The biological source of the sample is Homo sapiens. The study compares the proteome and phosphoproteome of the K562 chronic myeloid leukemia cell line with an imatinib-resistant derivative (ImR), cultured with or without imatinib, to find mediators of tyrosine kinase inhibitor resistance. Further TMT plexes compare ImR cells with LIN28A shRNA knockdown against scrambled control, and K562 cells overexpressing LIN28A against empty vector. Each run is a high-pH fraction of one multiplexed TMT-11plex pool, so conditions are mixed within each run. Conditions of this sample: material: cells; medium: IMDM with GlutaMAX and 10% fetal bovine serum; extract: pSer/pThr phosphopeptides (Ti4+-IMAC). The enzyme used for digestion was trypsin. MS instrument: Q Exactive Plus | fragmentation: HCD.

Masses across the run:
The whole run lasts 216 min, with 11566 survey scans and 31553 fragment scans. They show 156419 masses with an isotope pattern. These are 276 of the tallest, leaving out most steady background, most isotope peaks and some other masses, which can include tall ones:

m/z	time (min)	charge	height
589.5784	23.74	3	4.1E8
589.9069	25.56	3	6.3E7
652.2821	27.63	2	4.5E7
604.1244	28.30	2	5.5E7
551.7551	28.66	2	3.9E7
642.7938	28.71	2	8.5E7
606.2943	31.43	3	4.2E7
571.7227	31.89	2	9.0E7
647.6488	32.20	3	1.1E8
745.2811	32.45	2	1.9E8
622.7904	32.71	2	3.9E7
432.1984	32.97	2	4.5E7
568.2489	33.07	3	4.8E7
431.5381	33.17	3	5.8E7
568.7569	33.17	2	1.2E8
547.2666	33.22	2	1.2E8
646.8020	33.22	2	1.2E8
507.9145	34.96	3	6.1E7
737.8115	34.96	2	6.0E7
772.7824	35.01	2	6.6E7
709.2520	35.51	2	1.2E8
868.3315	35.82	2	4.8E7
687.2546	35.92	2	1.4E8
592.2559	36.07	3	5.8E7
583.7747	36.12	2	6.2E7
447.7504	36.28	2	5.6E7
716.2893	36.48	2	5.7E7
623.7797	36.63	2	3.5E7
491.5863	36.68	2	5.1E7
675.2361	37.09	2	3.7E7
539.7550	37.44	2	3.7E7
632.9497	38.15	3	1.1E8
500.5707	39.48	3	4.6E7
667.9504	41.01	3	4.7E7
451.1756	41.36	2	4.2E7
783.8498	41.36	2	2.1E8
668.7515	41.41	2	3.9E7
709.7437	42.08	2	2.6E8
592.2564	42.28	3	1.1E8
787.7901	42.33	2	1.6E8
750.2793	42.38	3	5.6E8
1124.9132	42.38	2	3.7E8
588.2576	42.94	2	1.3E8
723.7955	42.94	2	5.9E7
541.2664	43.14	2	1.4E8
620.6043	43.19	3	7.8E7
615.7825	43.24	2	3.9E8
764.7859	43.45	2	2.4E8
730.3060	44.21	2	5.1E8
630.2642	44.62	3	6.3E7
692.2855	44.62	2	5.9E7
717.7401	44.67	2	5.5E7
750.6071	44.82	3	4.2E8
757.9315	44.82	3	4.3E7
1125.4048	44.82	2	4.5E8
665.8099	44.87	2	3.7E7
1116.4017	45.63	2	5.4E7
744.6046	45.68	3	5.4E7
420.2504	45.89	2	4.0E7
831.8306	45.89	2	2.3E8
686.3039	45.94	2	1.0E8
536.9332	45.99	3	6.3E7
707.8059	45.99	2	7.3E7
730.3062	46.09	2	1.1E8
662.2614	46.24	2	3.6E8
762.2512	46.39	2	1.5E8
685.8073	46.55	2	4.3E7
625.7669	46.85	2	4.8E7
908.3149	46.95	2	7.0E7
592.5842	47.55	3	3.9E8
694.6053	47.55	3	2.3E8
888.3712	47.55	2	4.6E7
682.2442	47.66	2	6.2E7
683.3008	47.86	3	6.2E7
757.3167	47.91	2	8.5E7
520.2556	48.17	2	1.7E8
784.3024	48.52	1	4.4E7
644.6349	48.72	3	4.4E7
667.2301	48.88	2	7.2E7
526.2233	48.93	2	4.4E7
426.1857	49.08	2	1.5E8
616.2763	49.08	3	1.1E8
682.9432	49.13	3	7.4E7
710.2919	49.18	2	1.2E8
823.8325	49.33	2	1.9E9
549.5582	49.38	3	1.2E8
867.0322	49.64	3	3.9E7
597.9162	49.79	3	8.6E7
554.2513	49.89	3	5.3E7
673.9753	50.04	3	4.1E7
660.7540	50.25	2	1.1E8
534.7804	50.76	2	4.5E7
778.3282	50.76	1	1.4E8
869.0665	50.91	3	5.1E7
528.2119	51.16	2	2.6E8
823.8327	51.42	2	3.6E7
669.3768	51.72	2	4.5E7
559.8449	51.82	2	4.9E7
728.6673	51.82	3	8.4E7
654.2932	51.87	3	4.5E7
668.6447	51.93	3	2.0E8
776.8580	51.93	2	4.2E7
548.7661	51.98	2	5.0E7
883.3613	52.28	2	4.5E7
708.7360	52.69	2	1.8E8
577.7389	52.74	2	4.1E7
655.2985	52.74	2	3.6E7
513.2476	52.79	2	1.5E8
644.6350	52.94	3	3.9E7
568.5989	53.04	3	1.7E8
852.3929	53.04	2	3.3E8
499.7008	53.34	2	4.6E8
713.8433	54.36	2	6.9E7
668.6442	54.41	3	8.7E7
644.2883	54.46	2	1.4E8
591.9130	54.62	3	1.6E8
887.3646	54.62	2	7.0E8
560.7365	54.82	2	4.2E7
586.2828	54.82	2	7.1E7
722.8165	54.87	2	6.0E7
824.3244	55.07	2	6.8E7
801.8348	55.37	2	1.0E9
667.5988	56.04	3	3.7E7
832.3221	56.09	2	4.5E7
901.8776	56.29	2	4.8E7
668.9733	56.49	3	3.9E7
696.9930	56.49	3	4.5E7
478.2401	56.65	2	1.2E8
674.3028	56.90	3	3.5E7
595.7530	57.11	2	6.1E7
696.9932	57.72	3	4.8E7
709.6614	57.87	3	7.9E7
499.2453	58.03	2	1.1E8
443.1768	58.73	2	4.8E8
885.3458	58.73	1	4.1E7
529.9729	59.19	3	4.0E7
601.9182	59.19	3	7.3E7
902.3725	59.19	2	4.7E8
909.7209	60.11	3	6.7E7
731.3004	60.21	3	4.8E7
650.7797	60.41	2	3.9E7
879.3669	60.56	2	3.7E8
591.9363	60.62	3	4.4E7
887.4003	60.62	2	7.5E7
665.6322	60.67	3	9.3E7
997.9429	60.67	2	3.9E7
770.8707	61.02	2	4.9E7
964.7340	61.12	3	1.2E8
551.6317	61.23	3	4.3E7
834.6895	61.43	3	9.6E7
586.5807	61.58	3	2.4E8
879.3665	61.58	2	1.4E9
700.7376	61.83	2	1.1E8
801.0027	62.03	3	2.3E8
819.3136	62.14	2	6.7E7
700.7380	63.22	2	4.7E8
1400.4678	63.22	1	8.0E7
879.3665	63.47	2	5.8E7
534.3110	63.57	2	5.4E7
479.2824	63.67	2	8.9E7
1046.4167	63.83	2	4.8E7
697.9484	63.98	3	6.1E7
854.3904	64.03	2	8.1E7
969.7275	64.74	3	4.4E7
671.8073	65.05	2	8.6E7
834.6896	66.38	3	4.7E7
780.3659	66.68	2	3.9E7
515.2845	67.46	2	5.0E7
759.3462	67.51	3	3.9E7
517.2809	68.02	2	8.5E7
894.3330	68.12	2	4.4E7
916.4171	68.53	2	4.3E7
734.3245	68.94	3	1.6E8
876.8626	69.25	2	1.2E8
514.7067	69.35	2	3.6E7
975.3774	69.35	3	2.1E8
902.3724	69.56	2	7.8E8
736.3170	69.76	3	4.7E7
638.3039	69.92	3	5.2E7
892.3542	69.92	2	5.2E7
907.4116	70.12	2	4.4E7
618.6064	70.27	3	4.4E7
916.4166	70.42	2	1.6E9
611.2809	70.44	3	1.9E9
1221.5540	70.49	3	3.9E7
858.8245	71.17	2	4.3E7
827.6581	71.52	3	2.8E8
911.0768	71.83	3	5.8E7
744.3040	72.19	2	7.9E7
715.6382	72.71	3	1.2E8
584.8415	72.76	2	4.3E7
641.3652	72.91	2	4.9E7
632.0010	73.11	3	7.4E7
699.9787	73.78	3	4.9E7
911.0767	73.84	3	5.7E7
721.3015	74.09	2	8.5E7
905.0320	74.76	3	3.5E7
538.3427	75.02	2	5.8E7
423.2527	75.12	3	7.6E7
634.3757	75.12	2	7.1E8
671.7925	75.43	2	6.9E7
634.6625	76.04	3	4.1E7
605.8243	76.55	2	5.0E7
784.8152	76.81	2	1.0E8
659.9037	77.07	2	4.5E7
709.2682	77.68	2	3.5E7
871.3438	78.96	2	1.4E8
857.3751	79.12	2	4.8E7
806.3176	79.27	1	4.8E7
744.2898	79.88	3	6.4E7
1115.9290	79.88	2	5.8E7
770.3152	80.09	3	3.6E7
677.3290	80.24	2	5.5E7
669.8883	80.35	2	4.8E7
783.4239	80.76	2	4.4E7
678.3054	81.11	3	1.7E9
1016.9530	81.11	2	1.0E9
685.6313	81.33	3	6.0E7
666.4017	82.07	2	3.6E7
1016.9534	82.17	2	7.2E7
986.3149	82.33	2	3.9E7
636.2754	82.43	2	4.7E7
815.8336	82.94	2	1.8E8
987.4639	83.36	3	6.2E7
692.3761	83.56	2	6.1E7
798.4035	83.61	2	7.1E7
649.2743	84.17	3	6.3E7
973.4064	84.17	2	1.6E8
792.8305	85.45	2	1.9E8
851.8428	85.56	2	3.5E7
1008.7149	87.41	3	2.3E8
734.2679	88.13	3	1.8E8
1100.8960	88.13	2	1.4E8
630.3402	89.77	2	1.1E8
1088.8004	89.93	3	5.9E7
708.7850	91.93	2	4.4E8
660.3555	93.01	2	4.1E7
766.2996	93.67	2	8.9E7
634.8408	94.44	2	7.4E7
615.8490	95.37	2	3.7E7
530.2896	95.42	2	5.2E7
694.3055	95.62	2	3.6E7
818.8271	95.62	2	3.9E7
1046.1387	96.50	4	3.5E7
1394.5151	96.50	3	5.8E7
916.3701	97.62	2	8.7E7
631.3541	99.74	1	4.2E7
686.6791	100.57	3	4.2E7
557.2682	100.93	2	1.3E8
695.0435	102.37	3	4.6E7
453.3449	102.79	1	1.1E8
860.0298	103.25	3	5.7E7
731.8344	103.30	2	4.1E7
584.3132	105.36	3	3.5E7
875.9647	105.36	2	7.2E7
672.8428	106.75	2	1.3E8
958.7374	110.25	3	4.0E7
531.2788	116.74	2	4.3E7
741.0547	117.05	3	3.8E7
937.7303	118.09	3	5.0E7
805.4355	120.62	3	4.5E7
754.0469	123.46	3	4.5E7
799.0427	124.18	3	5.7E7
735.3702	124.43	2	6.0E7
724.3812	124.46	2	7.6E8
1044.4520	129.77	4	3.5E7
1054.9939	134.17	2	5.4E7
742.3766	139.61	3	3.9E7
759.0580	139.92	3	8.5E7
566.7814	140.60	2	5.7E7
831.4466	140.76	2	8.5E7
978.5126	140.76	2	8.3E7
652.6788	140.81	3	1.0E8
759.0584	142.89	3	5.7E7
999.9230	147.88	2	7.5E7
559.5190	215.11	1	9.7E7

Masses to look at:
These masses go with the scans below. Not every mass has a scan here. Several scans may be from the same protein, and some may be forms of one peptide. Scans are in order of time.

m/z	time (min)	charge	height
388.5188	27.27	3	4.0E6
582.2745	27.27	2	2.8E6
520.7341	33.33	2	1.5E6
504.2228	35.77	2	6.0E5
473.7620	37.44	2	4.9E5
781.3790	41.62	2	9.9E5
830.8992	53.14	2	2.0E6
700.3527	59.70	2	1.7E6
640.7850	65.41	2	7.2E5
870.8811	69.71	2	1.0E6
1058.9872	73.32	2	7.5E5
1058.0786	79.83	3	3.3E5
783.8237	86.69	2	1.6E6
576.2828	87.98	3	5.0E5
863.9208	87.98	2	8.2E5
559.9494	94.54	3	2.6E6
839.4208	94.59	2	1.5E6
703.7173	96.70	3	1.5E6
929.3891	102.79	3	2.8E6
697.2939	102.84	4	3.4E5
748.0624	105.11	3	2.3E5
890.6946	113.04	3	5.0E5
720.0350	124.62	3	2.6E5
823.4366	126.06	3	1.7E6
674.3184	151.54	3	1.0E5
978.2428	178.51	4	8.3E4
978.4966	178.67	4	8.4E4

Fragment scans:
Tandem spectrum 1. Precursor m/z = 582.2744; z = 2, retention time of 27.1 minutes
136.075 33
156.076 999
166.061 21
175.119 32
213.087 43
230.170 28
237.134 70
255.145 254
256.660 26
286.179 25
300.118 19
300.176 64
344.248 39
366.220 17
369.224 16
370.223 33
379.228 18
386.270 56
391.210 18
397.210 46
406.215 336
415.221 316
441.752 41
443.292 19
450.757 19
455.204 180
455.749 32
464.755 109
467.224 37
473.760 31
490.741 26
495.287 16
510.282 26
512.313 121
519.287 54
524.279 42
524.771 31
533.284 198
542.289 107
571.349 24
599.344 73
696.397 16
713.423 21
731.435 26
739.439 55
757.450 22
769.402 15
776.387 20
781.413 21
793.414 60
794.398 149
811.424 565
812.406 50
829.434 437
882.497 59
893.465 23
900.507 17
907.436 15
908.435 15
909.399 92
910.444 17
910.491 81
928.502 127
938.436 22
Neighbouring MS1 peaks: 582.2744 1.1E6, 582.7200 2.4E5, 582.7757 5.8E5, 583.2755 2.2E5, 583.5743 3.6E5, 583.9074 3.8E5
Annotated peaks: 156.076 (y1 +H), 255.145 (y2 +V), 467.224 (y4 +PD), 386.270 (b1 +[TMT6plex]-R), 443.292 (b2 +G), 909.399 (b6), 455.204 (b6^2), 237.134 (y2-H2O), 512.313 (b3-H3PO4), 599.344 (b4-H3PO4), 300.176 (b4-H3PO4^2), 696.397 (b5-H3PO4), 811.424 (b6-H3PO4), 406.215 (b6-H3PO4^2), 910.491 (b7-H3PO4), 455.749 (b7-H3PO4^2), 533.284 (precursor-H3PO4^2), 213.087 (int PD), 300.118 (int SPD), 230.170 (intact tag)
Candidates:
1. [TMT6plex]-RGS[Phospho]SPDVH [good]
2. [TMT6plex]-RGSS[Phospho]PDVH [speculative]
From: Caveolae-associated protein 1 (CAVIN1, Q6NZI2)

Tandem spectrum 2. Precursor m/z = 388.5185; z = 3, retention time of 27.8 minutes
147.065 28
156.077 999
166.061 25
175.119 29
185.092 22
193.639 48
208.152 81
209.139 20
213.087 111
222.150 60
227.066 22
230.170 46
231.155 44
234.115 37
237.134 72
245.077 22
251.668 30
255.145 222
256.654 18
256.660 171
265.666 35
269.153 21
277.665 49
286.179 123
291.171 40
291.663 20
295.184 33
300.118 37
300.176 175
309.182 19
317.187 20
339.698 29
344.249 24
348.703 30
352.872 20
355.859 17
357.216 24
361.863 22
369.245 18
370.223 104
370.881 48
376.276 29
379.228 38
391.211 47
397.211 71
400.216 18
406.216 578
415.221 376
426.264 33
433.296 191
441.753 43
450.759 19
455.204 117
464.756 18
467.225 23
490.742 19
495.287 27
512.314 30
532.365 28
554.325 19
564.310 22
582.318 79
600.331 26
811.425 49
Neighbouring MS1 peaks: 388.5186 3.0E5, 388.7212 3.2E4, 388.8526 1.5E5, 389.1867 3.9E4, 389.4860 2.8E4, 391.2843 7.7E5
The same neutral mass as scan 1, at another charge. Recurring here: scan 1's b6^2, y1, y2 and y4.
Annotated peaks: 156.077 (y1 +H), 255.145 (y2 +V), 467.225 (y4 +PD), 234.115 (y4^2), 193.639 (b1^2 +[TMT6plex]-R), 222.150 (b2^2 +G), 455.204 (b6^2), 237.134 (y2-H2O), 426.264 (b2-NH3), 512.314 (b3-H3PO4), 256.660 (b3-H3PO4^2), 300.176 (b4-H3PO4^2), 348.703 (b5-H3PO4^2), 811.425 (b6-H3PO4), 406.216 (b6-H3PO4^2), 355.859 (precursor-H3PO4^3), 185.092 (int SP), 213.087 (int PD), 300.118 (int SPD), 230.170 (intact tag)
Candidates:
1. [TMT6plex]-RGS[Phospho]SPDVH [tentative]
2. [TMT6plex]-RGSS[Phospho]PDVH [tentative]
From: Caveolae-associated protein 1 (CAVIN1, Q6NZI2)

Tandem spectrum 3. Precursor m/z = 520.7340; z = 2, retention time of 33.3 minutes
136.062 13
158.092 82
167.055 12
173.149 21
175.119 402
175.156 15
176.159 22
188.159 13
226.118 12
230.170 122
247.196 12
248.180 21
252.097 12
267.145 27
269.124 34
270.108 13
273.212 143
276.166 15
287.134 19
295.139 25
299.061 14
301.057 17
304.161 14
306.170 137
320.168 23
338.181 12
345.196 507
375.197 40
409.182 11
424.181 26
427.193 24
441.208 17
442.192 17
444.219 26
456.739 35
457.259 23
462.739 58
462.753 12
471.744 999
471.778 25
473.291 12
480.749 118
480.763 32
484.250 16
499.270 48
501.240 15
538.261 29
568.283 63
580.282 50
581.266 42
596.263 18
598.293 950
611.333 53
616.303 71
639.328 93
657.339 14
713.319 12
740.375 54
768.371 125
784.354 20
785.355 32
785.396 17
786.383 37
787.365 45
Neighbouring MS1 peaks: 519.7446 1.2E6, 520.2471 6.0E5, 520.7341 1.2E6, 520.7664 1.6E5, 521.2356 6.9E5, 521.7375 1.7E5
Annotated peaks: 175.119 (y1 +R), 304.161 (y2 +E), 375.197 (y3 +A), 345.196 (b1 +[TMT6plex]-D), 499.270 (b3 +PG), 158.092 (y1-NH3), 287.134 (y2-NH3), 444.219 (y4-H3PO4), 501.240 (y5-H3PO4), 598.293 (y6-H3PO4), 639.328 (b5-H3PO4), 768.371 (b6-H3PO4), 471.744 (precursor-H3PO4^2), 230.170 (intact tag)
Candidates:
1. [TMT6plex]-DPGS[Phospho]AER [firm]
From: MYND-type zinc finger-containing chromatin reader ZMYND8 (ZMYND8, Q9ULU4)

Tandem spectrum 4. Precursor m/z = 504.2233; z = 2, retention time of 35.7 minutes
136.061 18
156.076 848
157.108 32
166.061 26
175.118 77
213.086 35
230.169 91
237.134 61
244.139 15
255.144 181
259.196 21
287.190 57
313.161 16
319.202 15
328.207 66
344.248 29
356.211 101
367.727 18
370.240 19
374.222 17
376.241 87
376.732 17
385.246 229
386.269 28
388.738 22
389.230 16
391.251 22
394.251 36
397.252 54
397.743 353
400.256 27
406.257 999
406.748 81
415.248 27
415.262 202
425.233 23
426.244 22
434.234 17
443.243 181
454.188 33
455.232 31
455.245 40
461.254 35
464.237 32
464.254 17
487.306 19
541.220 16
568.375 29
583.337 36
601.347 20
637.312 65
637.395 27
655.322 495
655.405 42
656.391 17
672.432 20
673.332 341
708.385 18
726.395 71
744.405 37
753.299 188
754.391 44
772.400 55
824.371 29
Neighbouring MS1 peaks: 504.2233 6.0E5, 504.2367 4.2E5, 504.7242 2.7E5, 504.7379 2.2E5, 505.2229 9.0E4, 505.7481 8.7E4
Compared with scan 1, the neutral mass is about 156.10 Da lighter. Recurring here: scan 1's y1 and y2. Moved by the same mass: scan 1's b2 to 287.190 (b1 here), b6 to 753.299 (b5 here).
Annotated peaks: 156.076 (y1 +H), 255.144 (y2 +V), 287.190 (b1 +[TMT6plex]-G), 374.222 (b2 +S), 541.220 (b3 +S[Phospho]), 753.299 (b5 +PD), 237.134 (y2-H2O), 356.211 (b2-H2O), 443.243 (b3-H3PO4), 655.322 (b5-H3PO4), 754.391 (b6-H3PO4), 259.196 (a1), 455.232 (precursor-H3PO4^2), 230.169 (intact tag)
Candidates:
1. [TMT6plex]-GSS[Phospho]PDVH [tentative]
2. [TMT6plex]-GS[Phospho]SPDVH [tentative]
From: Caveolae-associated protein 1 (CAVIN1, Q6NZI2)

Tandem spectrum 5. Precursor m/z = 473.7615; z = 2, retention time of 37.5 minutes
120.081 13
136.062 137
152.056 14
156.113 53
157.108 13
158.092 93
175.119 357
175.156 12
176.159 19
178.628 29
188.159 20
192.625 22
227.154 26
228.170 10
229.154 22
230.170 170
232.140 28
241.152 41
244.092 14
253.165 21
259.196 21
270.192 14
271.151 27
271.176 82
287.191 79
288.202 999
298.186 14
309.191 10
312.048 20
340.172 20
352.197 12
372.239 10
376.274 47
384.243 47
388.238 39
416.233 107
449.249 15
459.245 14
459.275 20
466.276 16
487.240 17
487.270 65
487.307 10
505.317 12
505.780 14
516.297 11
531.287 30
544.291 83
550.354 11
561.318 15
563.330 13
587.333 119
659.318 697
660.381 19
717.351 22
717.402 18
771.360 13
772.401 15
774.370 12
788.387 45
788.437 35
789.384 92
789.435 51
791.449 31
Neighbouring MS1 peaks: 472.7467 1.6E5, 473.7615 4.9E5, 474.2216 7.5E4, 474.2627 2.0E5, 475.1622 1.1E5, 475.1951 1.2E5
Annotated peaks: 175.119 (y1 +R), 288.202 (y2 +L), 531.287 (y5 +AGD), 287.191 (b1 +[TMT6plex]-G), 416.233 (b2 +E), 487.270 (b3 +A), 544.291 (b4 +G), 659.318 (b5 +D), 772.401 (b6 +L), 157.108 (y1-H2O), 158.092 (y1-NH3), 270.192 (y2-H2O), 271.176 (y2-NH3), 259.196 (a1), 388.238 (a2), 459.275 (a3), 516.297 (a4), 244.092 (int AGD), 230.170 (intact tag)
Candidates:
1. [TMT6plex]-GEAGDLR [fair]
From: Caveolae-associated protein 1 (CAVIN1, Q6NZI2), if the peptide is right

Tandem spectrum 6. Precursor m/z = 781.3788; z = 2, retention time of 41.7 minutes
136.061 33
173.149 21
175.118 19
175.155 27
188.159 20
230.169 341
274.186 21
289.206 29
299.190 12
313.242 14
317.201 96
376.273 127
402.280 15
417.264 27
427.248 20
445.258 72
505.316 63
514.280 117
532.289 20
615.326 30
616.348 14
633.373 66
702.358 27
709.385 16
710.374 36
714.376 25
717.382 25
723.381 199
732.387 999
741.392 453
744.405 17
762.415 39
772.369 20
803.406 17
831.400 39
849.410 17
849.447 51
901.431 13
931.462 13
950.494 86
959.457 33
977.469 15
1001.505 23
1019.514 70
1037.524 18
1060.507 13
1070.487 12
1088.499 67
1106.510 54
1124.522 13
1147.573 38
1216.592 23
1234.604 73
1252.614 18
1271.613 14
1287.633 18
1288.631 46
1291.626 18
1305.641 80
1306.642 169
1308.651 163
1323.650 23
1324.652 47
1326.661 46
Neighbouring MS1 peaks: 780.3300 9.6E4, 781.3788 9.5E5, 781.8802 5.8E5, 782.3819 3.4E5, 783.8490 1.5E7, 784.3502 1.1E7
Annotated peaks: 376.273 (y1 +K[TMT6plex]), 505.316 (y2 +E), 633.373 (y3 +Q), 762.415 (y4 +E), 849.447 (y5 +S), 950.494 (y6 +T), 317.201 (b1 +[TMT6plex]-S), 445.258 (b2 +Q), 616.348 (y3-NH3), 744.405 (y4-H2O), 1019.514 (y7-H3PO4), 1147.573 (y8-H3PO4), 427.248 (b2-H2O), 514.280 (b3-H3PO4), 615.326 (b4-H3PO4), 702.358 (b5-H3PO4), 831.400 (b6-H3PO4), 959.457 (b7-H3PO4), 1088.499 (b8-H3PO4), 289.206 (a1), 417.264 (a2), 732.387 (precursor-H3PO4^2), 772.369 (precursor-H2O^2), 230.169 (intact tag)
Candidates:
1. [TMT6plex]-SQS[Phospho]TSEQEK[TMT6plex] [good]
2. [TMT6plex]-SQST[Phospho]SEQEK[TMT6plex] [speculative]
From: Breakpoint cluster region protein (BCR, P11274)

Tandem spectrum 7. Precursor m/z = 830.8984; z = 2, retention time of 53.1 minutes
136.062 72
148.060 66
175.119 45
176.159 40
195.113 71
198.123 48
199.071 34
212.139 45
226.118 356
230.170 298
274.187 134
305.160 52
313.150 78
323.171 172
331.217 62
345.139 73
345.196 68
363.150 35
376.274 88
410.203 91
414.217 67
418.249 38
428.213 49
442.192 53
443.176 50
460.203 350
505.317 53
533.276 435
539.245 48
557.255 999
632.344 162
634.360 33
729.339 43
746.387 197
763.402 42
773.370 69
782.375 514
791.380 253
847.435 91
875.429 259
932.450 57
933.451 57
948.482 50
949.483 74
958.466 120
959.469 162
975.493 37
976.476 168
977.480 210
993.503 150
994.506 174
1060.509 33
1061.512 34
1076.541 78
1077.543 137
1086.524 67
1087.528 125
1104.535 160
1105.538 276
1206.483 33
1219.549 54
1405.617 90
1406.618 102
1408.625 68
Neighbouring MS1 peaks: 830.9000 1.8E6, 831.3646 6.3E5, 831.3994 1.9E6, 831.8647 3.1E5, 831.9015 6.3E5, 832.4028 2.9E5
Annotated peaks: 148.060 (y1 +E), 363.150 (y3 +QS), 460.203 (y4 +P), 557.255 (y5 +P), 331.217 (b1 +[TMT6plex]-T), 418.249 (b2 +S), 533.276 (b3 +D), 632.344 (b4 +V), 746.387 (b5 +N), 875.429 (b6 +E), 976.476 (b7 +T), 1104.535 (b8 +Q), 345.139 (y3-H2O), 442.192 (y4-H2O), 443.176 (y4-NH3), 539.245 (y5-H2O), 958.466 (b7-H2O), 1086.524 (b8-H2O), 847.435 (a6), 948.482 (a7), 1076.541 (a8), 195.113 (int PP), 198.123 (int QP-CO), 226.118 (int QP), 313.150 (int PQS), 323.171 (int QPP), 410.203 (int PPQS), 230.170 (intact tag)
Candidates:
1. [TMT6plex]-TSDVNETQPPQSE [firm]
From: Myosin-10 (MYH10, P35580)

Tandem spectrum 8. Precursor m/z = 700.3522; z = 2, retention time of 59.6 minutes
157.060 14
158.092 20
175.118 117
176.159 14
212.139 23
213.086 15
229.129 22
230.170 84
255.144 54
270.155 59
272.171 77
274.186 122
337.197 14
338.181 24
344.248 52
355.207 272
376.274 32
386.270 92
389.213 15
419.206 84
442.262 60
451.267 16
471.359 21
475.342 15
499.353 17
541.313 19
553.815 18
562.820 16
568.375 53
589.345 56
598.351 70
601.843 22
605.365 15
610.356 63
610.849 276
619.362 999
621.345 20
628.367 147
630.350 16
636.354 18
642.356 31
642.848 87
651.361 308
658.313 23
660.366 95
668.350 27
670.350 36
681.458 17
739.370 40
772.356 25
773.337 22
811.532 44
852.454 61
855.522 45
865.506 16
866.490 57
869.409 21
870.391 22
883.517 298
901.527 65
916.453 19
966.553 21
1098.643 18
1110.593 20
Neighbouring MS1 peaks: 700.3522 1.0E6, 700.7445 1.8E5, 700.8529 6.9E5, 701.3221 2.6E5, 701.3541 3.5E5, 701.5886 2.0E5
Annotated peaks: 175.118 (y1 +R), 272.171 (y2 +P), 419.206 (y3 +M[Oxidation]), 386.270 (b1 +[TMT6plex]-R), 499.353 (b2 +I), 158.092 (y1-NH3), 255.144 (y2-NH3), 355.207 (y3-CH4SO), 670.350 (y6-CH4SO), 916.453 (y8-H3PO4), 568.375 (b3-H3PO4), 681.458 (b4-H3PO4), 883.517 (b6-H3PO4), 442.262 (b6-H3PO4^2), 471.359 (a2), 651.361 (precursor-H3PO4^2), 668.350 (precursor-CH4SO^2), 230.170 (intact tag)
Candidates:
1. [TMT6plex]-RIS[Phospho]LSDM[Oxidation]PR [fair]
2. [TMT6plex]-RISLS[Phospho]DM[Oxidation]PR [speculative]
From: MYND-type zinc finger-containing chromatin reader ZMYND8 (ZMYND8, Q9ULU4)

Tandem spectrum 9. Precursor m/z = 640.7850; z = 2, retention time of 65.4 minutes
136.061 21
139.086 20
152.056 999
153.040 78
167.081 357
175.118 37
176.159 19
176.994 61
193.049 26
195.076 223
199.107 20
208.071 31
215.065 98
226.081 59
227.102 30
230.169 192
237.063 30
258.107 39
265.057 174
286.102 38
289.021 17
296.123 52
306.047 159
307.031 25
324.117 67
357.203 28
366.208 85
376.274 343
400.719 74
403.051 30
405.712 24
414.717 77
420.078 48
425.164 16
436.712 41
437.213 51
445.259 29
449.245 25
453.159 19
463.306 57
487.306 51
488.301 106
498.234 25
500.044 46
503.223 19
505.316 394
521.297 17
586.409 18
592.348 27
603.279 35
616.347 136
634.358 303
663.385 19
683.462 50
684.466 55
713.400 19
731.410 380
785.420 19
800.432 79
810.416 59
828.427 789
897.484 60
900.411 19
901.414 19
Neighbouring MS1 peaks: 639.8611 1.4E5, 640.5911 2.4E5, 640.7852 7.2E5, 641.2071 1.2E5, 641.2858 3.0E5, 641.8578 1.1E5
Annotated peaks: 376.274 (y1 +K[TMT6plex]), 505.316 (y2 +E), 634.358 (y3 +E), 731.410 (y4 +P), 366.208 (y4^2), 498.234 (y6^2 +PS[Phospho]), 215.065 (b2 +[Acetyl]-GD), 286.102 (b3 +A), 487.306 (y2-H2O), 616.347 (y3-H2O), 713.400 (y4-H2O), 357.203 (y4-H2O^2), 800.432 (y5-H3PO4), 400.719 (y5-H3PO4^2), 897.484 (y6-H3PO4), 449.245 (y6-H3PO4^2), 258.107 (a3), 230.169 (intact tag)
Candidates:
1. [Acetyl]-GDAPS[Phospho]PEEK[TMT6plex] [firm]
From: Tyrosine--tRNA ligase, cytoplasmic (YARS1, P54577)

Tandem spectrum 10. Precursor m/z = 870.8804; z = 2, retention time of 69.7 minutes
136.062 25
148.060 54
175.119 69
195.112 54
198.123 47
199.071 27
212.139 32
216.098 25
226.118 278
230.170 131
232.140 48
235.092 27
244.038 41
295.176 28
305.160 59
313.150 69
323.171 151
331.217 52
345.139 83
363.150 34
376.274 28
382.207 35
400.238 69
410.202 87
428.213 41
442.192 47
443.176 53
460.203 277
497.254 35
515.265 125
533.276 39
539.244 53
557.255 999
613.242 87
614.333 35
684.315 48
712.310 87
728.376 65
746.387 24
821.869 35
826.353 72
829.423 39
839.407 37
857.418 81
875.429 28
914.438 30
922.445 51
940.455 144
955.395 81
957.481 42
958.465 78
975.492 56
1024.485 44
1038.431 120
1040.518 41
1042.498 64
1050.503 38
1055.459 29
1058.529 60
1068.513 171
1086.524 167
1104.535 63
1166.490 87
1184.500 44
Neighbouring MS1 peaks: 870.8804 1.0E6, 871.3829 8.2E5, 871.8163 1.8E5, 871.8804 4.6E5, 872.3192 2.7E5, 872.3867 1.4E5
Relative to scan 7, this peptide measures about 79.96 Da heavier. Shared peaks include that scan's b1, y1, y3, y4 and y5. Moved by the same mass: that scan's b3 to 613.242, b4 to 712.310, b5 to 826.353, b6 to 955.395, b8 to 1184.500.
Annotated peaks: 148.060 (y1 +E), 235.092 (y2 +S), 363.150 (y3 +Q), 460.203 (y4 +P), 557.255 (y5 +P), 331.217 (b1 +[TMT6plex]-T), 613.242 (b3 +S[Phospho]D), 712.310 (b4 +V), 826.353 (b5 +N), 955.395 (b6 +E), 1184.500 (b8 +TQ), 345.139 (y3-H2O), 442.192 (y4-H2O), 443.176 (y4-NH3), 539.244 (y5-H2O), 400.238 (b2-H3PO4), 515.265 (b3-H3PO4), 614.333 (b4-H3PO4), 728.376 (b5-H3PO4), 857.418 (b6-H3PO4), 958.465 (b7-H3PO4), 1038.431 (b7-H2O), 1086.524 (b8-H3PO4), 1166.490 (b8-H2O), 684.315 (a4), 195.112 (int PP), 198.123 (int QP-CO), 216.098 (int QS), 226.118 (int QP), 313.150 (int PQS), 323.171 (int QPP), 410.202 (int PPQS), 230.170 (intact tag)
Candidates:
1. [TMT6plex]-TS[Phospho]DVNETQPPQSE [firm]
From: Myosin-10 (MYH10, P35580)

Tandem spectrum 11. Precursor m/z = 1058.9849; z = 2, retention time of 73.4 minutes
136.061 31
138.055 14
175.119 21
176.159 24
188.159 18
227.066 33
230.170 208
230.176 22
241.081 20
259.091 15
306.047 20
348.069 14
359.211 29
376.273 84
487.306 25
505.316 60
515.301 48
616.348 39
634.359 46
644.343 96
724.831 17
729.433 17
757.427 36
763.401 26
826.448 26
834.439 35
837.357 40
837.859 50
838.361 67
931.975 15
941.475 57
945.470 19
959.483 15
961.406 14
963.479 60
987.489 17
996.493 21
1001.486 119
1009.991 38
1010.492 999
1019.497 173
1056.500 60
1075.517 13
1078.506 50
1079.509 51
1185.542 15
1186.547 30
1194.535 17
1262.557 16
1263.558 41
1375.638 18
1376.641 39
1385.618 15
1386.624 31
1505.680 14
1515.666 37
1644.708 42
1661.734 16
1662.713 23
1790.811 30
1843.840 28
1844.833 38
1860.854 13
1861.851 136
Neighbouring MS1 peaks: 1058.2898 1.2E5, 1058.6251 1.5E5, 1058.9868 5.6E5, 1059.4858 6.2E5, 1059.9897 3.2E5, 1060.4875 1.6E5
Annotated peaks: no assignments
Candidates: unidentified

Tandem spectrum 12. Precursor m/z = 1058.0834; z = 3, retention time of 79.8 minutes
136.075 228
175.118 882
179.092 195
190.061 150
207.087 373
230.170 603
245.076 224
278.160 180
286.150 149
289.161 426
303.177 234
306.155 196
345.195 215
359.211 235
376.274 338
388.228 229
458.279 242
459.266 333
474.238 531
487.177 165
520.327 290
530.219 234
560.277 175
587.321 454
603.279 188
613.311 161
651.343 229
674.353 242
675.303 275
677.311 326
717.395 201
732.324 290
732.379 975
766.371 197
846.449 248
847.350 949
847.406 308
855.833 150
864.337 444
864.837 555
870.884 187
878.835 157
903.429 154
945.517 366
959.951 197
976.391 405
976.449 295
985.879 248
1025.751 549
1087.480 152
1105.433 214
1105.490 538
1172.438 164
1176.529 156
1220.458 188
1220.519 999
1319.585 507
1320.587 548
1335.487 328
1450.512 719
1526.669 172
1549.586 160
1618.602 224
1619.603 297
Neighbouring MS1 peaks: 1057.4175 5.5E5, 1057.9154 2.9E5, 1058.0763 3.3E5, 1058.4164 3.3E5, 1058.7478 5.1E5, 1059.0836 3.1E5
Annotated peaks: 175.118 (y1 +R), 303.177 (y2 +Q), 459.266 (y4 +GV), 732.379 (y6 +C[Carbamidomethyl]L), 847.406 (y7 +D), 976.449 (y8 +E), 1105.490 (y9 +E), 1220.519 (y10 +D), 1319.585 (y11 +V), 359.211 (b1 +[TMT6plex]-E), 474.238 (b2 +D), 603.279 (b3 +E), 732.324 (b4 +E), 847.350 (b5 +D), 976.391 (b6 +E), 1105.433 (b7 +E), 1220.458 (b8 +D), 1335.487 (b9 +D), 1450.512 (b10 +D), 1549.586 (b11 +V), 286.150 (y2-NH3), 1087.480 (y9-H2O), 1618.602 (b12-H3PO4), 245.076 (int DE), 230.170 (intact tag), 1320.587 (y11 M+1), 1619.603 (b12-H3PO4 M+1)
Candidates:
1. [TMT6plex]-EDEEDEEDDDVS[Phospho]HVDEEDC[Carbamidomethyl]LGVQR [firm]
From: Peroxisomal membrane protein PEX14 (PEX14, O75381)

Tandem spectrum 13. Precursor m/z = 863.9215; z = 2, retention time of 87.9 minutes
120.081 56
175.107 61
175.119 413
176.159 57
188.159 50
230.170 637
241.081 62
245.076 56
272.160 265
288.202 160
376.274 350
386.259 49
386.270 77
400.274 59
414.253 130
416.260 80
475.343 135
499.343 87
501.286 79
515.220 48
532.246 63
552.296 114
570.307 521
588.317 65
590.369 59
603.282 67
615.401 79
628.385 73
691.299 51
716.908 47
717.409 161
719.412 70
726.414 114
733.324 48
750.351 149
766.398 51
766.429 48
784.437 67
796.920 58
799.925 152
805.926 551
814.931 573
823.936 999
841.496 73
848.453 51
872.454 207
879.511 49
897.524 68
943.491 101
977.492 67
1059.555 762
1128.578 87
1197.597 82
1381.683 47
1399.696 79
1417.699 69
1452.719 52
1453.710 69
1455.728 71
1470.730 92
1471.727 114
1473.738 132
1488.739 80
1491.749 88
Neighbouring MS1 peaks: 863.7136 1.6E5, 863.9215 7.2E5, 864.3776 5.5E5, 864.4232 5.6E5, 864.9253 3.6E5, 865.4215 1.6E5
Annotated peaks: 175.119 (y1 +R), 532.246 (y5), 603.282 (y6 +A), 750.351 (y7 +F), 1059.555 (y10 +PVI), 414.253 (b2 +[TMT6plex]-PS), 501.286 (b3 +S), 977.492 (b7), 515.220 (y5-NH3), 733.324 (y7-NH3), 1128.578 (y11-H3PO4), 570.307 (b4-H3PO4), 766.429 (b6-H3PO4), 879.511 (b7-H3PO4), 386.259 (a2), 814.931 (precursor-H3PO4^2), 120.081 (imm F), 230.170 (intact tag)
Candidates:
1. [TMT6plex]-PSSS[Phospho]PVIFAGGQDR [good]
From: Poly(rC)-binding protein 2 (PCBP2, Q15366)

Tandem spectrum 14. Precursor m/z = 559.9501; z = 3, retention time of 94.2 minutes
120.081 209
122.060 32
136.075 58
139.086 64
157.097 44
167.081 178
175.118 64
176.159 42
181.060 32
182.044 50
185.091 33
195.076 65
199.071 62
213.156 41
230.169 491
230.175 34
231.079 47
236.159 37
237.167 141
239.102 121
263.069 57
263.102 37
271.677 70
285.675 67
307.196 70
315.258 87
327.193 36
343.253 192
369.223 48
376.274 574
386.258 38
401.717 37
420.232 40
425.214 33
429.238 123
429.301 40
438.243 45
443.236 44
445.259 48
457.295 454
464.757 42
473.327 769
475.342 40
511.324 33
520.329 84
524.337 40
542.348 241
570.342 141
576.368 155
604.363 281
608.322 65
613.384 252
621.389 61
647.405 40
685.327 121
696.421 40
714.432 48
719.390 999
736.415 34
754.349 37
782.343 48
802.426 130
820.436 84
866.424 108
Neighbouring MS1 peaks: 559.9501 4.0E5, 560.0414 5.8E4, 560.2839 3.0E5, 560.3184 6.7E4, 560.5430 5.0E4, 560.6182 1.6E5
Annotated peaks: 376.274 (y1 +K[TMT6plex]), 473.327 (y2 +P), 237.167 (y2^2), 343.253 (b1 +[TMT6plex]-L), 457.295 (b2 +N), 604.363 (b3 +F), 719.390 (b4 +D), 866.424 (b5 +M[Oxidation]), 542.348 (y3-H3PO4), 271.677 (y3-H3PO4^2), 613.384 (y4-H3PO4), 307.196 (y4-H3PO4^2), 714.432 (y5-H3PO4), 802.426 (b5-CH4SO), 315.258 (a1), 429.301 (a2), 576.368 (a3), 263.069 (int DM[Oxidation]), 263.102 (int FD), 120.081 (imm F), 230.169 (intact tag)
Candidates:
1. [TMT6plex]-LNFDM[Oxidation]TAS[Phospho]PK[TMT6plex] [firm]
From: MYND-type zinc finger-containing chromatin reader ZMYND8 (ZMYND8, Q9ULU4)

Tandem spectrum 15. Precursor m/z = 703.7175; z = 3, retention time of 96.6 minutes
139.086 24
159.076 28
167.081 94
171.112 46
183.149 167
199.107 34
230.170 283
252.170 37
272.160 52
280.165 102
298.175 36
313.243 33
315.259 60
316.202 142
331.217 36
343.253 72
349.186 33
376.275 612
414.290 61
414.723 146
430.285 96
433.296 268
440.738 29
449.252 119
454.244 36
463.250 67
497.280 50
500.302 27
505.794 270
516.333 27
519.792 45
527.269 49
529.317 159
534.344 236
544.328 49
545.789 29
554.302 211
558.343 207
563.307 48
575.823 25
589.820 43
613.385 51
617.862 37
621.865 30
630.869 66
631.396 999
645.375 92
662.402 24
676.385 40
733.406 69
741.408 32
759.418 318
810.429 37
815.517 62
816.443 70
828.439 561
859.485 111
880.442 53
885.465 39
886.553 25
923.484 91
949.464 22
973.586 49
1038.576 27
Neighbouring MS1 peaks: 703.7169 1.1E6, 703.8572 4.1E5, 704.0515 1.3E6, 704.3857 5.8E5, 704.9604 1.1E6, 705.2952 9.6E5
Annotated peaks: 376.275 (y1 +K[TMT6plex]), 433.296 (y2 +G), 534.344 (y3 +T), 631.396 (y4 +P), 316.202 (y4^2), 815.517 (y6 +LA), 886.553 (y7 +A), 973.586 (y8 +S), 331.217 (b1 +[TMT6plex]-T), 430.285 (b2 +V), 558.343 (b3 +Q), 645.375 (b4 +S), 759.418 (b5 +N), 516.333 (y3-H2O), 613.385 (y4-H2O), 741.408 (b5-H2O), 828.439 (b6-H3PO4), 1038.576 (b8-H3PO4), 159.076 (int SA), 171.112 (int PT-CO), 199.107 (int PT), 272.160 (int ISA), 280.165 (int PIS-H2O), 298.175 (int PIS), 230.170 (intact tag)
Candidates:
1. [TMT6plex]-TVQSNS[Phospho]PISALAPTGK[TMT6plex] [firm]
From: Vesicle-associated membrane protein-associated protein B/C (VAPB, O95292)

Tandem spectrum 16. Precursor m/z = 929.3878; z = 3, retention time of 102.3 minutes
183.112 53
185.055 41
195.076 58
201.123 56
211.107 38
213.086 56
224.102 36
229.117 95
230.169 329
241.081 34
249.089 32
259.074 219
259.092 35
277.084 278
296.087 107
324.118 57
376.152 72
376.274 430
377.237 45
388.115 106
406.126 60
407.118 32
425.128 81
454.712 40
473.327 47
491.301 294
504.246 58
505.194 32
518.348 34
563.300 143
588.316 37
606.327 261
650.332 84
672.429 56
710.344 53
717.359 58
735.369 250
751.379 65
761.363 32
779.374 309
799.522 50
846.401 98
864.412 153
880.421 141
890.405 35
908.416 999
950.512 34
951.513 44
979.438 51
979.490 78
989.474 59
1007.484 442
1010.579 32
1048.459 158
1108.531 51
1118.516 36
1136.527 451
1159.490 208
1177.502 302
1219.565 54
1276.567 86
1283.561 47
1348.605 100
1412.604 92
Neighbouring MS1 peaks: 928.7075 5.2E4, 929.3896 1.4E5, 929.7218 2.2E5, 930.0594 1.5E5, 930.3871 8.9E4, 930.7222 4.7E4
Annotated peaks: 376.274 (y1 +K[TMT6plex]), 491.301 (y2 +D), 606.327 (y3 +D), 735.369 (y4 +E), 864.412 (y5 +E), 979.438 (y6 +D), 377.237 (b1 +[TMT6plex]-F), 563.300 (b3 +GE), 650.332 (b4 +S), 779.374 (b5 +E), 908.416 (b6 +E), 1007.484 (b7 +V), 1136.527 (b8 +E), 1283.561 (b9 +M[Oxidation]), 1412.604 (b10 +E), 588.316 (y3-H2O), 717.359 (y4-H2O), 846.401 (y5-H2O), 1048.459 (y7-H3PO4), 1177.502 (y8-H3PO4), 1276.567 (y9-H3PO4), 761.363 (b5-H2O), 890.405 (b6-H2O), 989.474 (b7-H2O), 1118.516 (b8-H2O), 1219.565 (b9-CH4SO), 1348.605 (b10-CH4SO), 751.379 (a5), 880.421 (a6), 979.490 (a7), 1108.531 (a8), 201.123 (int EV-CO), 211.107 (int EV-H2O), 229.117 (int EV), 241.081 (int EE-H2O), 249.089 (int EM[Oxidation]-CO), 259.074 (int EM[Oxidation]-H2O), 259.092 (int EE), 277.084 (int EM[Oxidation]), 376.152 (int VEM[Oxidation]), 388.115 (int EM[Oxidation]E-H2O), 406.126 (int EM[Oxidation]E), 505.194 (int EVEM[Oxidation]), 230.169 (intact tag)
Candidates:
1. [TMT6plex]-FGESEEVEM[Oxidation]EVES[Phospho]DEEDDK[TMT6plex] [firm]
From: Splicing factor 3A subunit 1 (SF3A1, Q15459)

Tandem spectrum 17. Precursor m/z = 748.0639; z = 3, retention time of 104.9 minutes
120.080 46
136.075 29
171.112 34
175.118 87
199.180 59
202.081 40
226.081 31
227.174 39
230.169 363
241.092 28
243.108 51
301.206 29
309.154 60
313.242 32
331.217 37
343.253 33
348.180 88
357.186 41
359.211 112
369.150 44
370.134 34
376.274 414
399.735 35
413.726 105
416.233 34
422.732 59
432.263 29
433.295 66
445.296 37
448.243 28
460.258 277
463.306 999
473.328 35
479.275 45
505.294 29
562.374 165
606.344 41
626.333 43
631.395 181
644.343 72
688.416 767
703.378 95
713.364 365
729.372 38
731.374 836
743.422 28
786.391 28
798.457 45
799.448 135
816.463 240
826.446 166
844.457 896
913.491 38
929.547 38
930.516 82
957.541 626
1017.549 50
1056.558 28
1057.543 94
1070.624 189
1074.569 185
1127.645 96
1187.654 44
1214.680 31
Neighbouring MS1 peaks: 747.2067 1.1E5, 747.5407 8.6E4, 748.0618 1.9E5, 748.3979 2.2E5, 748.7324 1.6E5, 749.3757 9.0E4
Annotated peaks: 376.274 (y1 +K[TMT6plex]), 463.306 (y2 +S), 562.374 (y3 +V), 729.372 (y4 +S[Phospho]), 786.391 (y5 +G), 359.211 (b1 +[TMT6plex]-E), 460.258 (b2 +T), 644.343 (b4 +PS), 731.374 (b5 +S), 844.457 (b6 +I), 957.541 (b7 +L), 1070.624 (b8 +L), 1127.645 (b9 +G), 1214.680 (b10 +S), 445.296 (y2-H2O), 631.395 (y4-H3PO4), 688.416 (y5-H3PO4), 930.516 (y7-H3PO4), 1017.549 (y8-H3PO4), 1074.569 (y9-H3PO4), 1187.654 (y10-H3PO4), 626.333 (b4-H2O), 713.364 (b5-H2O), 826.446 (b6-H2O), 331.217 (a1), 432.263 (a2), 703.378 (a5), 816.463 (a6), 929.547 (a7), 171.112 (int LG), 199.180 (int IL-CO), 202.081 (int SN), 227.174 (int IL), 243.108 (int NQ), 230.169 (intact tag)
Candidates:
1. [TMT6plex]-ETPSSILLGSNQGS[Phospho]VSK[TMT6plex] [firm]
From: a variant or close relative of MYND-type zinc finger-containing chromatin reader ZMYND8 (ZMYND8, Q9ULU4)

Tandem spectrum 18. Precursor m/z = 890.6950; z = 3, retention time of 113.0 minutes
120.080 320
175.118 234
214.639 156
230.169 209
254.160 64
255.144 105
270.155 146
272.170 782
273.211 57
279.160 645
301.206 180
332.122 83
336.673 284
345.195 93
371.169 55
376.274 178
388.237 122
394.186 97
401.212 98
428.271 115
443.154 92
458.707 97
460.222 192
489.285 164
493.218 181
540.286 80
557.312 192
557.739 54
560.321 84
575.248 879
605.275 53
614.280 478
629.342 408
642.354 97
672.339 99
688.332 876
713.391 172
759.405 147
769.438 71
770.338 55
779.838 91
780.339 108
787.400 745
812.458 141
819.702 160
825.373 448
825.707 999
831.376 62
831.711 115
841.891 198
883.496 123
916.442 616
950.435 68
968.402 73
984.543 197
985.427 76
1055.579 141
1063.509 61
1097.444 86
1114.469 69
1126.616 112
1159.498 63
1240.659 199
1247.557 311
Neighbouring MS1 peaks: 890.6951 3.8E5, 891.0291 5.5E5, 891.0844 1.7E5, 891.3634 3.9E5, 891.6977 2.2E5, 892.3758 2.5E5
Annotated peaks: 175.118 (y1 +R), 272.170 (y2 +P), 428.271 (y3 +R), 214.639 (y3^2), 557.312 (y4 +E), 279.160 (y4^2), 672.339 (y5 +D), 336.673 (y5^2), 394.186 (y6^2 +D), 458.707 (y7^2 +E), 345.195 (b1 +[TMT6plex]-D), 460.222 (b2 +D), 575.248 (b3 +D), 688.332 (b4 +L), 787.400 (b5 +V), 916.442 (b6 +E), 1063.509 (b7 +F), 254.160 (y2-H2O), 255.144 (y2-NH3), 540.286 (y4-NH3), 270.155 (y4-H2O^2), 770.338 (y6-NH3), 985.427 (y8-H3PO4), 493.218 (y8-H3PO4^2), 1114.469 (y9-H3PO4), 557.739 (y9-H3PO4^2), 614.280 (y10-H3PO4^2), 1247.557 (b9-H3PO4), 759.405 (a5), 120.080 (imm F), 230.169 (intact tag)
Candidates:
1. [TMT6plex]-DDDLVEFS[Phospho]DLES[Phospho]EDDERPR [firm]
From: Chromodomain-helicase-DNA-binding protein 8 (CHD8, Q9HCK8)

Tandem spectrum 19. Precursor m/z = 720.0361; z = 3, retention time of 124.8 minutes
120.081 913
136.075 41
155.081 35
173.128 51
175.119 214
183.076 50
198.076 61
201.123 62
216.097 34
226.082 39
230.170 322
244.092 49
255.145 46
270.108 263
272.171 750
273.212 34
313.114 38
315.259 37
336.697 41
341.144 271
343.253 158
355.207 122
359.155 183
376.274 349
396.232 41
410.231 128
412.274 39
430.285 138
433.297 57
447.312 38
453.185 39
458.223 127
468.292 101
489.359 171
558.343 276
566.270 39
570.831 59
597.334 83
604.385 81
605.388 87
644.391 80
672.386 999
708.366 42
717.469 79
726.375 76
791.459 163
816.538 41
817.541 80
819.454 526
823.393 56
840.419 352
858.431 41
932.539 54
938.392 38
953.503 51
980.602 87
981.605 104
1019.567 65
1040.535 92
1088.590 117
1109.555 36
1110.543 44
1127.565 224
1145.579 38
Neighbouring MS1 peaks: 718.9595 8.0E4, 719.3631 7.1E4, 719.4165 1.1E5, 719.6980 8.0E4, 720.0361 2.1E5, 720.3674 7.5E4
Annotated peaks: 175.119 (y1 +R), 272.171 (y2 +P), 453.185 (y3 +T[Phospho]), 566.270 (y4 +I), 938.392 (y7 +NEE), 343.253 (b1 +[TMT6plex]-I), 430.285 (b2 +S), 558.343 (b3 +Q), 672.386 (b4 +N), 819.454 (b5 +F), 932.539 (b6 +L), 1019.567 (b7 +S), 255.145 (y2-NH3), 355.207 (y3-H3PO4), 468.292 (y4-H3PO4), 597.334 (y5-H3PO4), 726.375 (y6-H3PO4), 840.419 (y7-H3PO4), 953.503 (y8-H3PO4), 1040.535 (y9-H3PO4), 1127.565 (y10-H3PO4), 412.274 (b2-H2O), 1088.590 (b8-H2O), 315.259 (a1), 644.391 (a4), 791.459 (a5), 173.128 (int LS-CO), 201.123 (int LS), 216.097 (int SQ), 226.082 (int NE-H2O), 244.092 (int NE), 120.081 (imm F), 230.170 (intact tag)
Candidates:
1. [TMT6plex]-ISQNFLSSINEEIT[Phospho]PR at M+1 [firm]
From: Breakpoint cluster region protein (BCR, P11274)

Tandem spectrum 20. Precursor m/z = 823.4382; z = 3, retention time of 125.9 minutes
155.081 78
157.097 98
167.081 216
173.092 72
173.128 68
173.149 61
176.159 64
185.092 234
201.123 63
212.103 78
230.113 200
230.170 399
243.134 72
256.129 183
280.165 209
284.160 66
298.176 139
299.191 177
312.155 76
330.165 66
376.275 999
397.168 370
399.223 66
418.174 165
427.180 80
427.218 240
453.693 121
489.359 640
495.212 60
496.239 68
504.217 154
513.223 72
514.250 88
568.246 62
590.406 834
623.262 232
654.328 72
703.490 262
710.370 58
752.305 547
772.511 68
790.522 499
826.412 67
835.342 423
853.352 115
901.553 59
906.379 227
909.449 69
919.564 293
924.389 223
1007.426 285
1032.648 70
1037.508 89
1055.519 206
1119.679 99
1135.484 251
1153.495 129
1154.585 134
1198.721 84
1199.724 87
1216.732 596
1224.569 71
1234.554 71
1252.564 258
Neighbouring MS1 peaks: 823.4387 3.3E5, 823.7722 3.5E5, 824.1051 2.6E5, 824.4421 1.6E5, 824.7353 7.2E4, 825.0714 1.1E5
Annotated peaks: 376.275 (y1 +K[TMT6plex]), 489.359 (y2 +L), 590.406 (y3 +T), 703.490 (y4 +L), 790.522 (y5 +S), 919.564 (y6 +E), 1032.648 (y7 +L), 1119.679 (y8 +S), 1216.732 (y9 +P), 397.168 (b1 +[TMT6plex]-S[Phospho]), 623.262 (b3 +PE), 752.305 (b4 +E), 853.352 (b5 +T), 924.389 (b6 +A), 1153.495 (b8 +TQ), 1252.564 (b9 +V), 772.511 (y5-H2O), 901.553 (y6-H2O), 1198.721 (y9-H2O), 654.328 (b4-H3PO4), 835.342 (b5-H2O), 826.412 (b6-H3PO4), 906.379 (b6-H2O), 1007.426 (b7-H2O), 1055.519 (b8-H3PO4), 1135.484 (b8-H2O), 1154.585 (b9-H3PO4), 1234.554 (b9-H2O), 1224.569 (a9), 155.081 (int TA-H2O), 157.097 (int PS-CO), 167.081 (int PS-H2O), 173.092 (int TA), 173.128 (int SL-CO), 185.092 (int PS), 201.123 (int SL), 212.103 (int TQ-H2O), 230.113 (int TQ), 243.134 (int LE), 280.165 (int PSL-H2O), 284.160 (int VPS), 298.176 (int PSL), 312.155 (int SLE-H2O), 330.165 (int SLE), 427.218 (int PSLE), 514.250 (int PSLES), 230.170 (intact tag), 1199.724 (y9-H2O M+1)
Candidates:
1. [TMT6plex]-S[Phospho]PEETATQVPSLESLTLK[TMT6plex] [firm]
From: Chromodomain-helicase-DNA-binding protein 8 (CHD8, Q9HCK8)

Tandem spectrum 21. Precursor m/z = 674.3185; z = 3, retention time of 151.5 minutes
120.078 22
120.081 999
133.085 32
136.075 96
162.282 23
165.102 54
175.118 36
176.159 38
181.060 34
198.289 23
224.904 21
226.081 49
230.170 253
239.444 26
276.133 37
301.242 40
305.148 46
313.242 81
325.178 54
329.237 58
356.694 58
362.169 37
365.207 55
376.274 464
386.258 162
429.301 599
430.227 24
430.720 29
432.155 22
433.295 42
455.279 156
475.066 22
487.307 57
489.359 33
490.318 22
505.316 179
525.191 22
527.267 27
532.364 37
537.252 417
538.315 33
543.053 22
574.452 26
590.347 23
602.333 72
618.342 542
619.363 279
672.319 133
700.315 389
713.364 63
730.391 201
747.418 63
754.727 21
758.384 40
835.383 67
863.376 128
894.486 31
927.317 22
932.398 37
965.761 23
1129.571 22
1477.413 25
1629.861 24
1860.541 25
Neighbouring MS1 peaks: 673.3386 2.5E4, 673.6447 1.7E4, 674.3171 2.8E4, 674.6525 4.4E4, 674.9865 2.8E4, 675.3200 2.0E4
Annotated peaks: no assignments
Candidates: not identified

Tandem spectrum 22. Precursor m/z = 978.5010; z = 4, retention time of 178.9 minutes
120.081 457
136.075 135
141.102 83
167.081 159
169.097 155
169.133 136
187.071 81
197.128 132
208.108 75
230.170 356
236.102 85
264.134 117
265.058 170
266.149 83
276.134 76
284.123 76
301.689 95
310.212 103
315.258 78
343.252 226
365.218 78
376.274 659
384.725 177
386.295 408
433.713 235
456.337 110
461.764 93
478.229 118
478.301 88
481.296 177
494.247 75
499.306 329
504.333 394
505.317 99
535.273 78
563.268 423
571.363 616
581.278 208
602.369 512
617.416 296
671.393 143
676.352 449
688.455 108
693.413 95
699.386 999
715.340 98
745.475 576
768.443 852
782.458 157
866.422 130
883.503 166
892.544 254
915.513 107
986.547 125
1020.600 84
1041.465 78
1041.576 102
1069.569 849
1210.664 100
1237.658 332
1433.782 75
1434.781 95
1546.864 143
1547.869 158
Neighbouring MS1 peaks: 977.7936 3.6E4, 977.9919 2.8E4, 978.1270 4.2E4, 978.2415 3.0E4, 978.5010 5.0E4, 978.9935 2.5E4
Annotated peaks: 376.274 (y1 +K[TMT6plex]), 505.317 (y2 +E), 602.369 (y3 +P), 301.689 (y3^2), 866.422 (y5 +PS[Phospho]), 433.713 (y5^2), 343.252 (b1 +[TMT6plex]-I), 456.337 (b2 +L), 571.363 (b3 +D), 782.458 (b5 +PN), 883.503 (b6 +T), 1069.569 (b8 +GE), 1237.658 (b10 +PA), 1433.782 (b12 +PV), 1546.864 (b13 +L), 671.393 (y4-H3PO4), 768.443 (y5-H3PO4), 384.725 (y5-H3PO4^2), 915.513 (y6-H3PO4), 986.547 (y7-H3PO4), 1434.781 (y11-H3PO4), 315.258 (a1), 1041.576 (a8), 141.102 (int PA-CO), 169.097 (int PA), 169.133 (int PV-CO), 187.071 (int GE), 197.128 (int PV), 265.058 (int S[Phospho]P), 266.149 (int PAP), 284.123 (int GEP), 310.212 (int PVL), 365.218 (int PAPV), 478.229 (int PPPAD), 478.301 (int PAPVL), 120.081 (imm F), 230.170 (intact tag), 1547.869 (b13 M+1)
Candidates:
1. [TMT6plex]-ILDPNTGEPAPVLSS[Phospho]PPPADVSTFLAFPS[Phospho]PEK[TMT6plex] at M+2 [fair]
2. [TMT6plex]-ILDPNTGEPAPVLS[Phospho]SPPPADVSTFLAFPS[Phospho]PEK[TMT6plex] at M+2 [speculative]
From: Ran GTPase-activating protein 1 (RANGAP1, P46060)

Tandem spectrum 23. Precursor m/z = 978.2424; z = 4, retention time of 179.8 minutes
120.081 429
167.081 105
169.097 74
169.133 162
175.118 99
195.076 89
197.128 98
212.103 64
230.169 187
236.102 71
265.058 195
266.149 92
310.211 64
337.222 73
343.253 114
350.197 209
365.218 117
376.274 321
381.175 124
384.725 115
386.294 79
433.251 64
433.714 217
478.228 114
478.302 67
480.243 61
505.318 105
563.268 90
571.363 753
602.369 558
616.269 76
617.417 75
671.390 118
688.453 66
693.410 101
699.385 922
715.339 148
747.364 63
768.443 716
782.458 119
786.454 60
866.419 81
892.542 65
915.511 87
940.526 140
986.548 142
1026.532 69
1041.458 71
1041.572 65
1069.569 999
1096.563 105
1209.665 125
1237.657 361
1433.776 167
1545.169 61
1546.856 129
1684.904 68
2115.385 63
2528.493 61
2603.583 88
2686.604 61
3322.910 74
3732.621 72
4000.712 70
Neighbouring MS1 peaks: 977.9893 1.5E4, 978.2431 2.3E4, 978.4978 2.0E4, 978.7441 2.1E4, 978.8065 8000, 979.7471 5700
Annotated peaks: 376.274 (y1 +K[TMT6plex]), 505.318 (y2 +E), 602.369 (y3 +P), 866.419 (y5 +PS[Phospho]), 433.714 (y5^2), 343.253 (b1 +[TMT6plex]-I), 571.363 (b3 +LD), 782.458 (b5 +PN), 940.526 (b7 +TG), 1069.569 (b8 +E), 1237.657 (b10 +PA), 1433.776 (b12 +PV), 1546.856 (b13 +L), 671.390 (y4-H3PO4), 768.443 (y5-H3PO4), 384.725 (y5-H3PO4^2), 915.511 (y6-H3PO4), 986.548 (y7-H3PO4), 1041.572 (a8), 1209.665 (a10), 169.097 (int PA), 169.133 (int PV-CO), 197.128 (int PV), 212.103 (int PN), 265.058 (int S[Phospho]P), 266.149 (int PAP), 310.211 (int PVL), 365.218 (int PAPV), 381.175 (int PPAD), 478.228 (int PPPAD), 478.302 (int PAPVL), 480.243 (int PPADV), 120.081 (imm F), 230.169 (intact tag)
Candidates:
1. [TMT6plex]-ILDPNTGEPAPVLSS[Phospho]PPPADVSTFLAFPS[Phospho]PEK[TMT6plex] at M+1 [tentative]
2. [TMT6plex]-ILDPNTGEPAPVLSSPPPADVS[Phospho]TFLAFPS[Phospho]PEK[TMT6plex] at M+1 [speculative]
3. [TMT6plex]-ILDPNTGEPAPVLSSPPPADVST[Phospho]FLAFPS[Phospho]PEK[TMT6plex] at M+1 [speculative]
4. [TMT6plex]-ILDPNTGEPAPVLS[Phospho]SPPPADVSTFLAFPS[Phospho]PEK[TMT6plex] at M+1 [speculative]
From: Ran GTPase-activating protein 1 (RANGAP1, P46060)

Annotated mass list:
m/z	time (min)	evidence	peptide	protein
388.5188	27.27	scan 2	[TMT6plex]-RGS[Phospho]SPDVH (site uncertain)	CAVIN1
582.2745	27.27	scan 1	[TMT6plex]-RGS[Phospho]SPDVH (site uncertain)	CAVIN1
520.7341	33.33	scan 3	[TMT6plex]-DPGS[Phospho]AER	ZMYND8
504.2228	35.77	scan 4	[TMT6plex]-GSS[Phospho]PDVH (site uncertain)	CAVIN1
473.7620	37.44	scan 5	[TMT6plex]-GEAGDLR (uncertain)	CAVIN1, if the peptide is right
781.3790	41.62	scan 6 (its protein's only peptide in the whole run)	[TMT6plex]-SQS[Phospho]TSEQEK[TMT6plex] (site uncertain)	BCR (rests on one peptide)
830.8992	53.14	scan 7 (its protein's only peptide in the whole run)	[TMT6plex]-TSDVNETQPPQSE	MYH10 (rests on one peptide)
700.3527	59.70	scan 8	[TMT6plex]-RIS[Phospho]LSDM[Oxidation]PR (site uncertain)	ZMYND8
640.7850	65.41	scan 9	[Acetyl]-GDAPS[Phospho]PEEK[TMT6plex]	YARS1
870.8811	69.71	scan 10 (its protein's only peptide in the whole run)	[TMT6plex]-TS[Phospho]DVNETQPPQSE	MYH10 (rests on one peptide)
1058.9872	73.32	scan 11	no label	-
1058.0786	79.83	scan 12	[TMT6plex]-EDEEDEEDDDVS[Phospho]HVDEEDC[Carbamidomethyl]LGVQR	PEX14
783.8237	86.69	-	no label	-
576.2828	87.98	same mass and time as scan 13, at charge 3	[TMT6plex]-PSSS[Phospho]PVIFAGGQDR	PCBP2
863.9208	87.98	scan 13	[TMT6plex]-PSSS[Phospho]PVIFAGGQDR	PCBP2
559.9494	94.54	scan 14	[TMT6plex]-LNFDM[Oxidation]TAS[Phospho]PK[TMT6plex]	ZMYND8
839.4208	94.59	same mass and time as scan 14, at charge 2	[TMT6plex]-LNFDM[Oxidation]TAS[Phospho]PK[TMT6plex]	ZMYND8
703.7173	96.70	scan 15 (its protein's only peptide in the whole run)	[TMT6plex]-TVQSNS[Phospho]PISALAPTGK[TMT6plex]	VAPB (rests on one peptide)
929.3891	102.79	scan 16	[TMT6plex]-FGESEEVEM[Oxidation]EVES[Phospho]DEEDDK[TMT6plex]	SF3A1
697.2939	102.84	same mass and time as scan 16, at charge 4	[TMT6plex]-FGESEEVEM[Oxidation]EVES[Phospho]DEEDDK[TMT6plex]	SF3A1
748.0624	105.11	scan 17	[TMT6plex]-ETPSSILLGSNQGS[Phospho]VSK[TMT6plex]	a variant or close relative of ZMYND8
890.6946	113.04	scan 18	[TMT6plex]-DDDLVEFS[Phospho]DLES[Phospho]EDDERPR	CHD8
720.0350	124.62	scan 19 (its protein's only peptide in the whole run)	[TMT6plex]-ISQNFLSSINEEIT[Phospho]PR at M+1	BCR (rests on one peptide)
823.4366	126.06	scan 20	[TMT6plex]-S[Phospho]PEETATQVPSLESLTLK[TMT6plex]	CHD8
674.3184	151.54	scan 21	no label	-
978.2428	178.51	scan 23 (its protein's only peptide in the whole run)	[TMT6plex]-ILDPNTGEPAPVLSS[Phospho]PPPADVSTFLAFPS[Phospho]PEK[TMT6plex] at M+1 (site uncertain)	RANGAP1 (rests on one peptide)
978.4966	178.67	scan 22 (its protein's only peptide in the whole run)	[TMT6plex]-ILDPNTGEPAPVLSS[Phospho]PPPADVSTFLAFPS[Phospho]PEK[TMT6plex] at M+2 (site uncertain)	RANGAP1 (rests on one peptide)

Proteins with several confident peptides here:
- Scans 1, 2 and 4: 2 peptides of Caveolae-associated protein 1 (CAVIN1, Q6NZI2). These scans cover residues 363-370 of its 390 residues. Scan 5 may belong here too.
- Scans 3, 8, 14 and 17: 4 peptides of MYND-type zinc finger-containing chromatin reader ZMYND8 (ZMYND8, Q9ULU4) or of its close relatives.
- Scans 6 and 19: 2 peptides of Breakpoint cluster region protein (BCR, P11274). These scans cover residues 299-307 and 680-695 of its 1271 residues.
- Scans 18 and 20: 2 peptides of Chromodomain-helicase-DNA-binding protein 8 (CHD8, Q9HCK8). These scans cover residues 1413-1431 and 2008-2025 of its 2581 residues.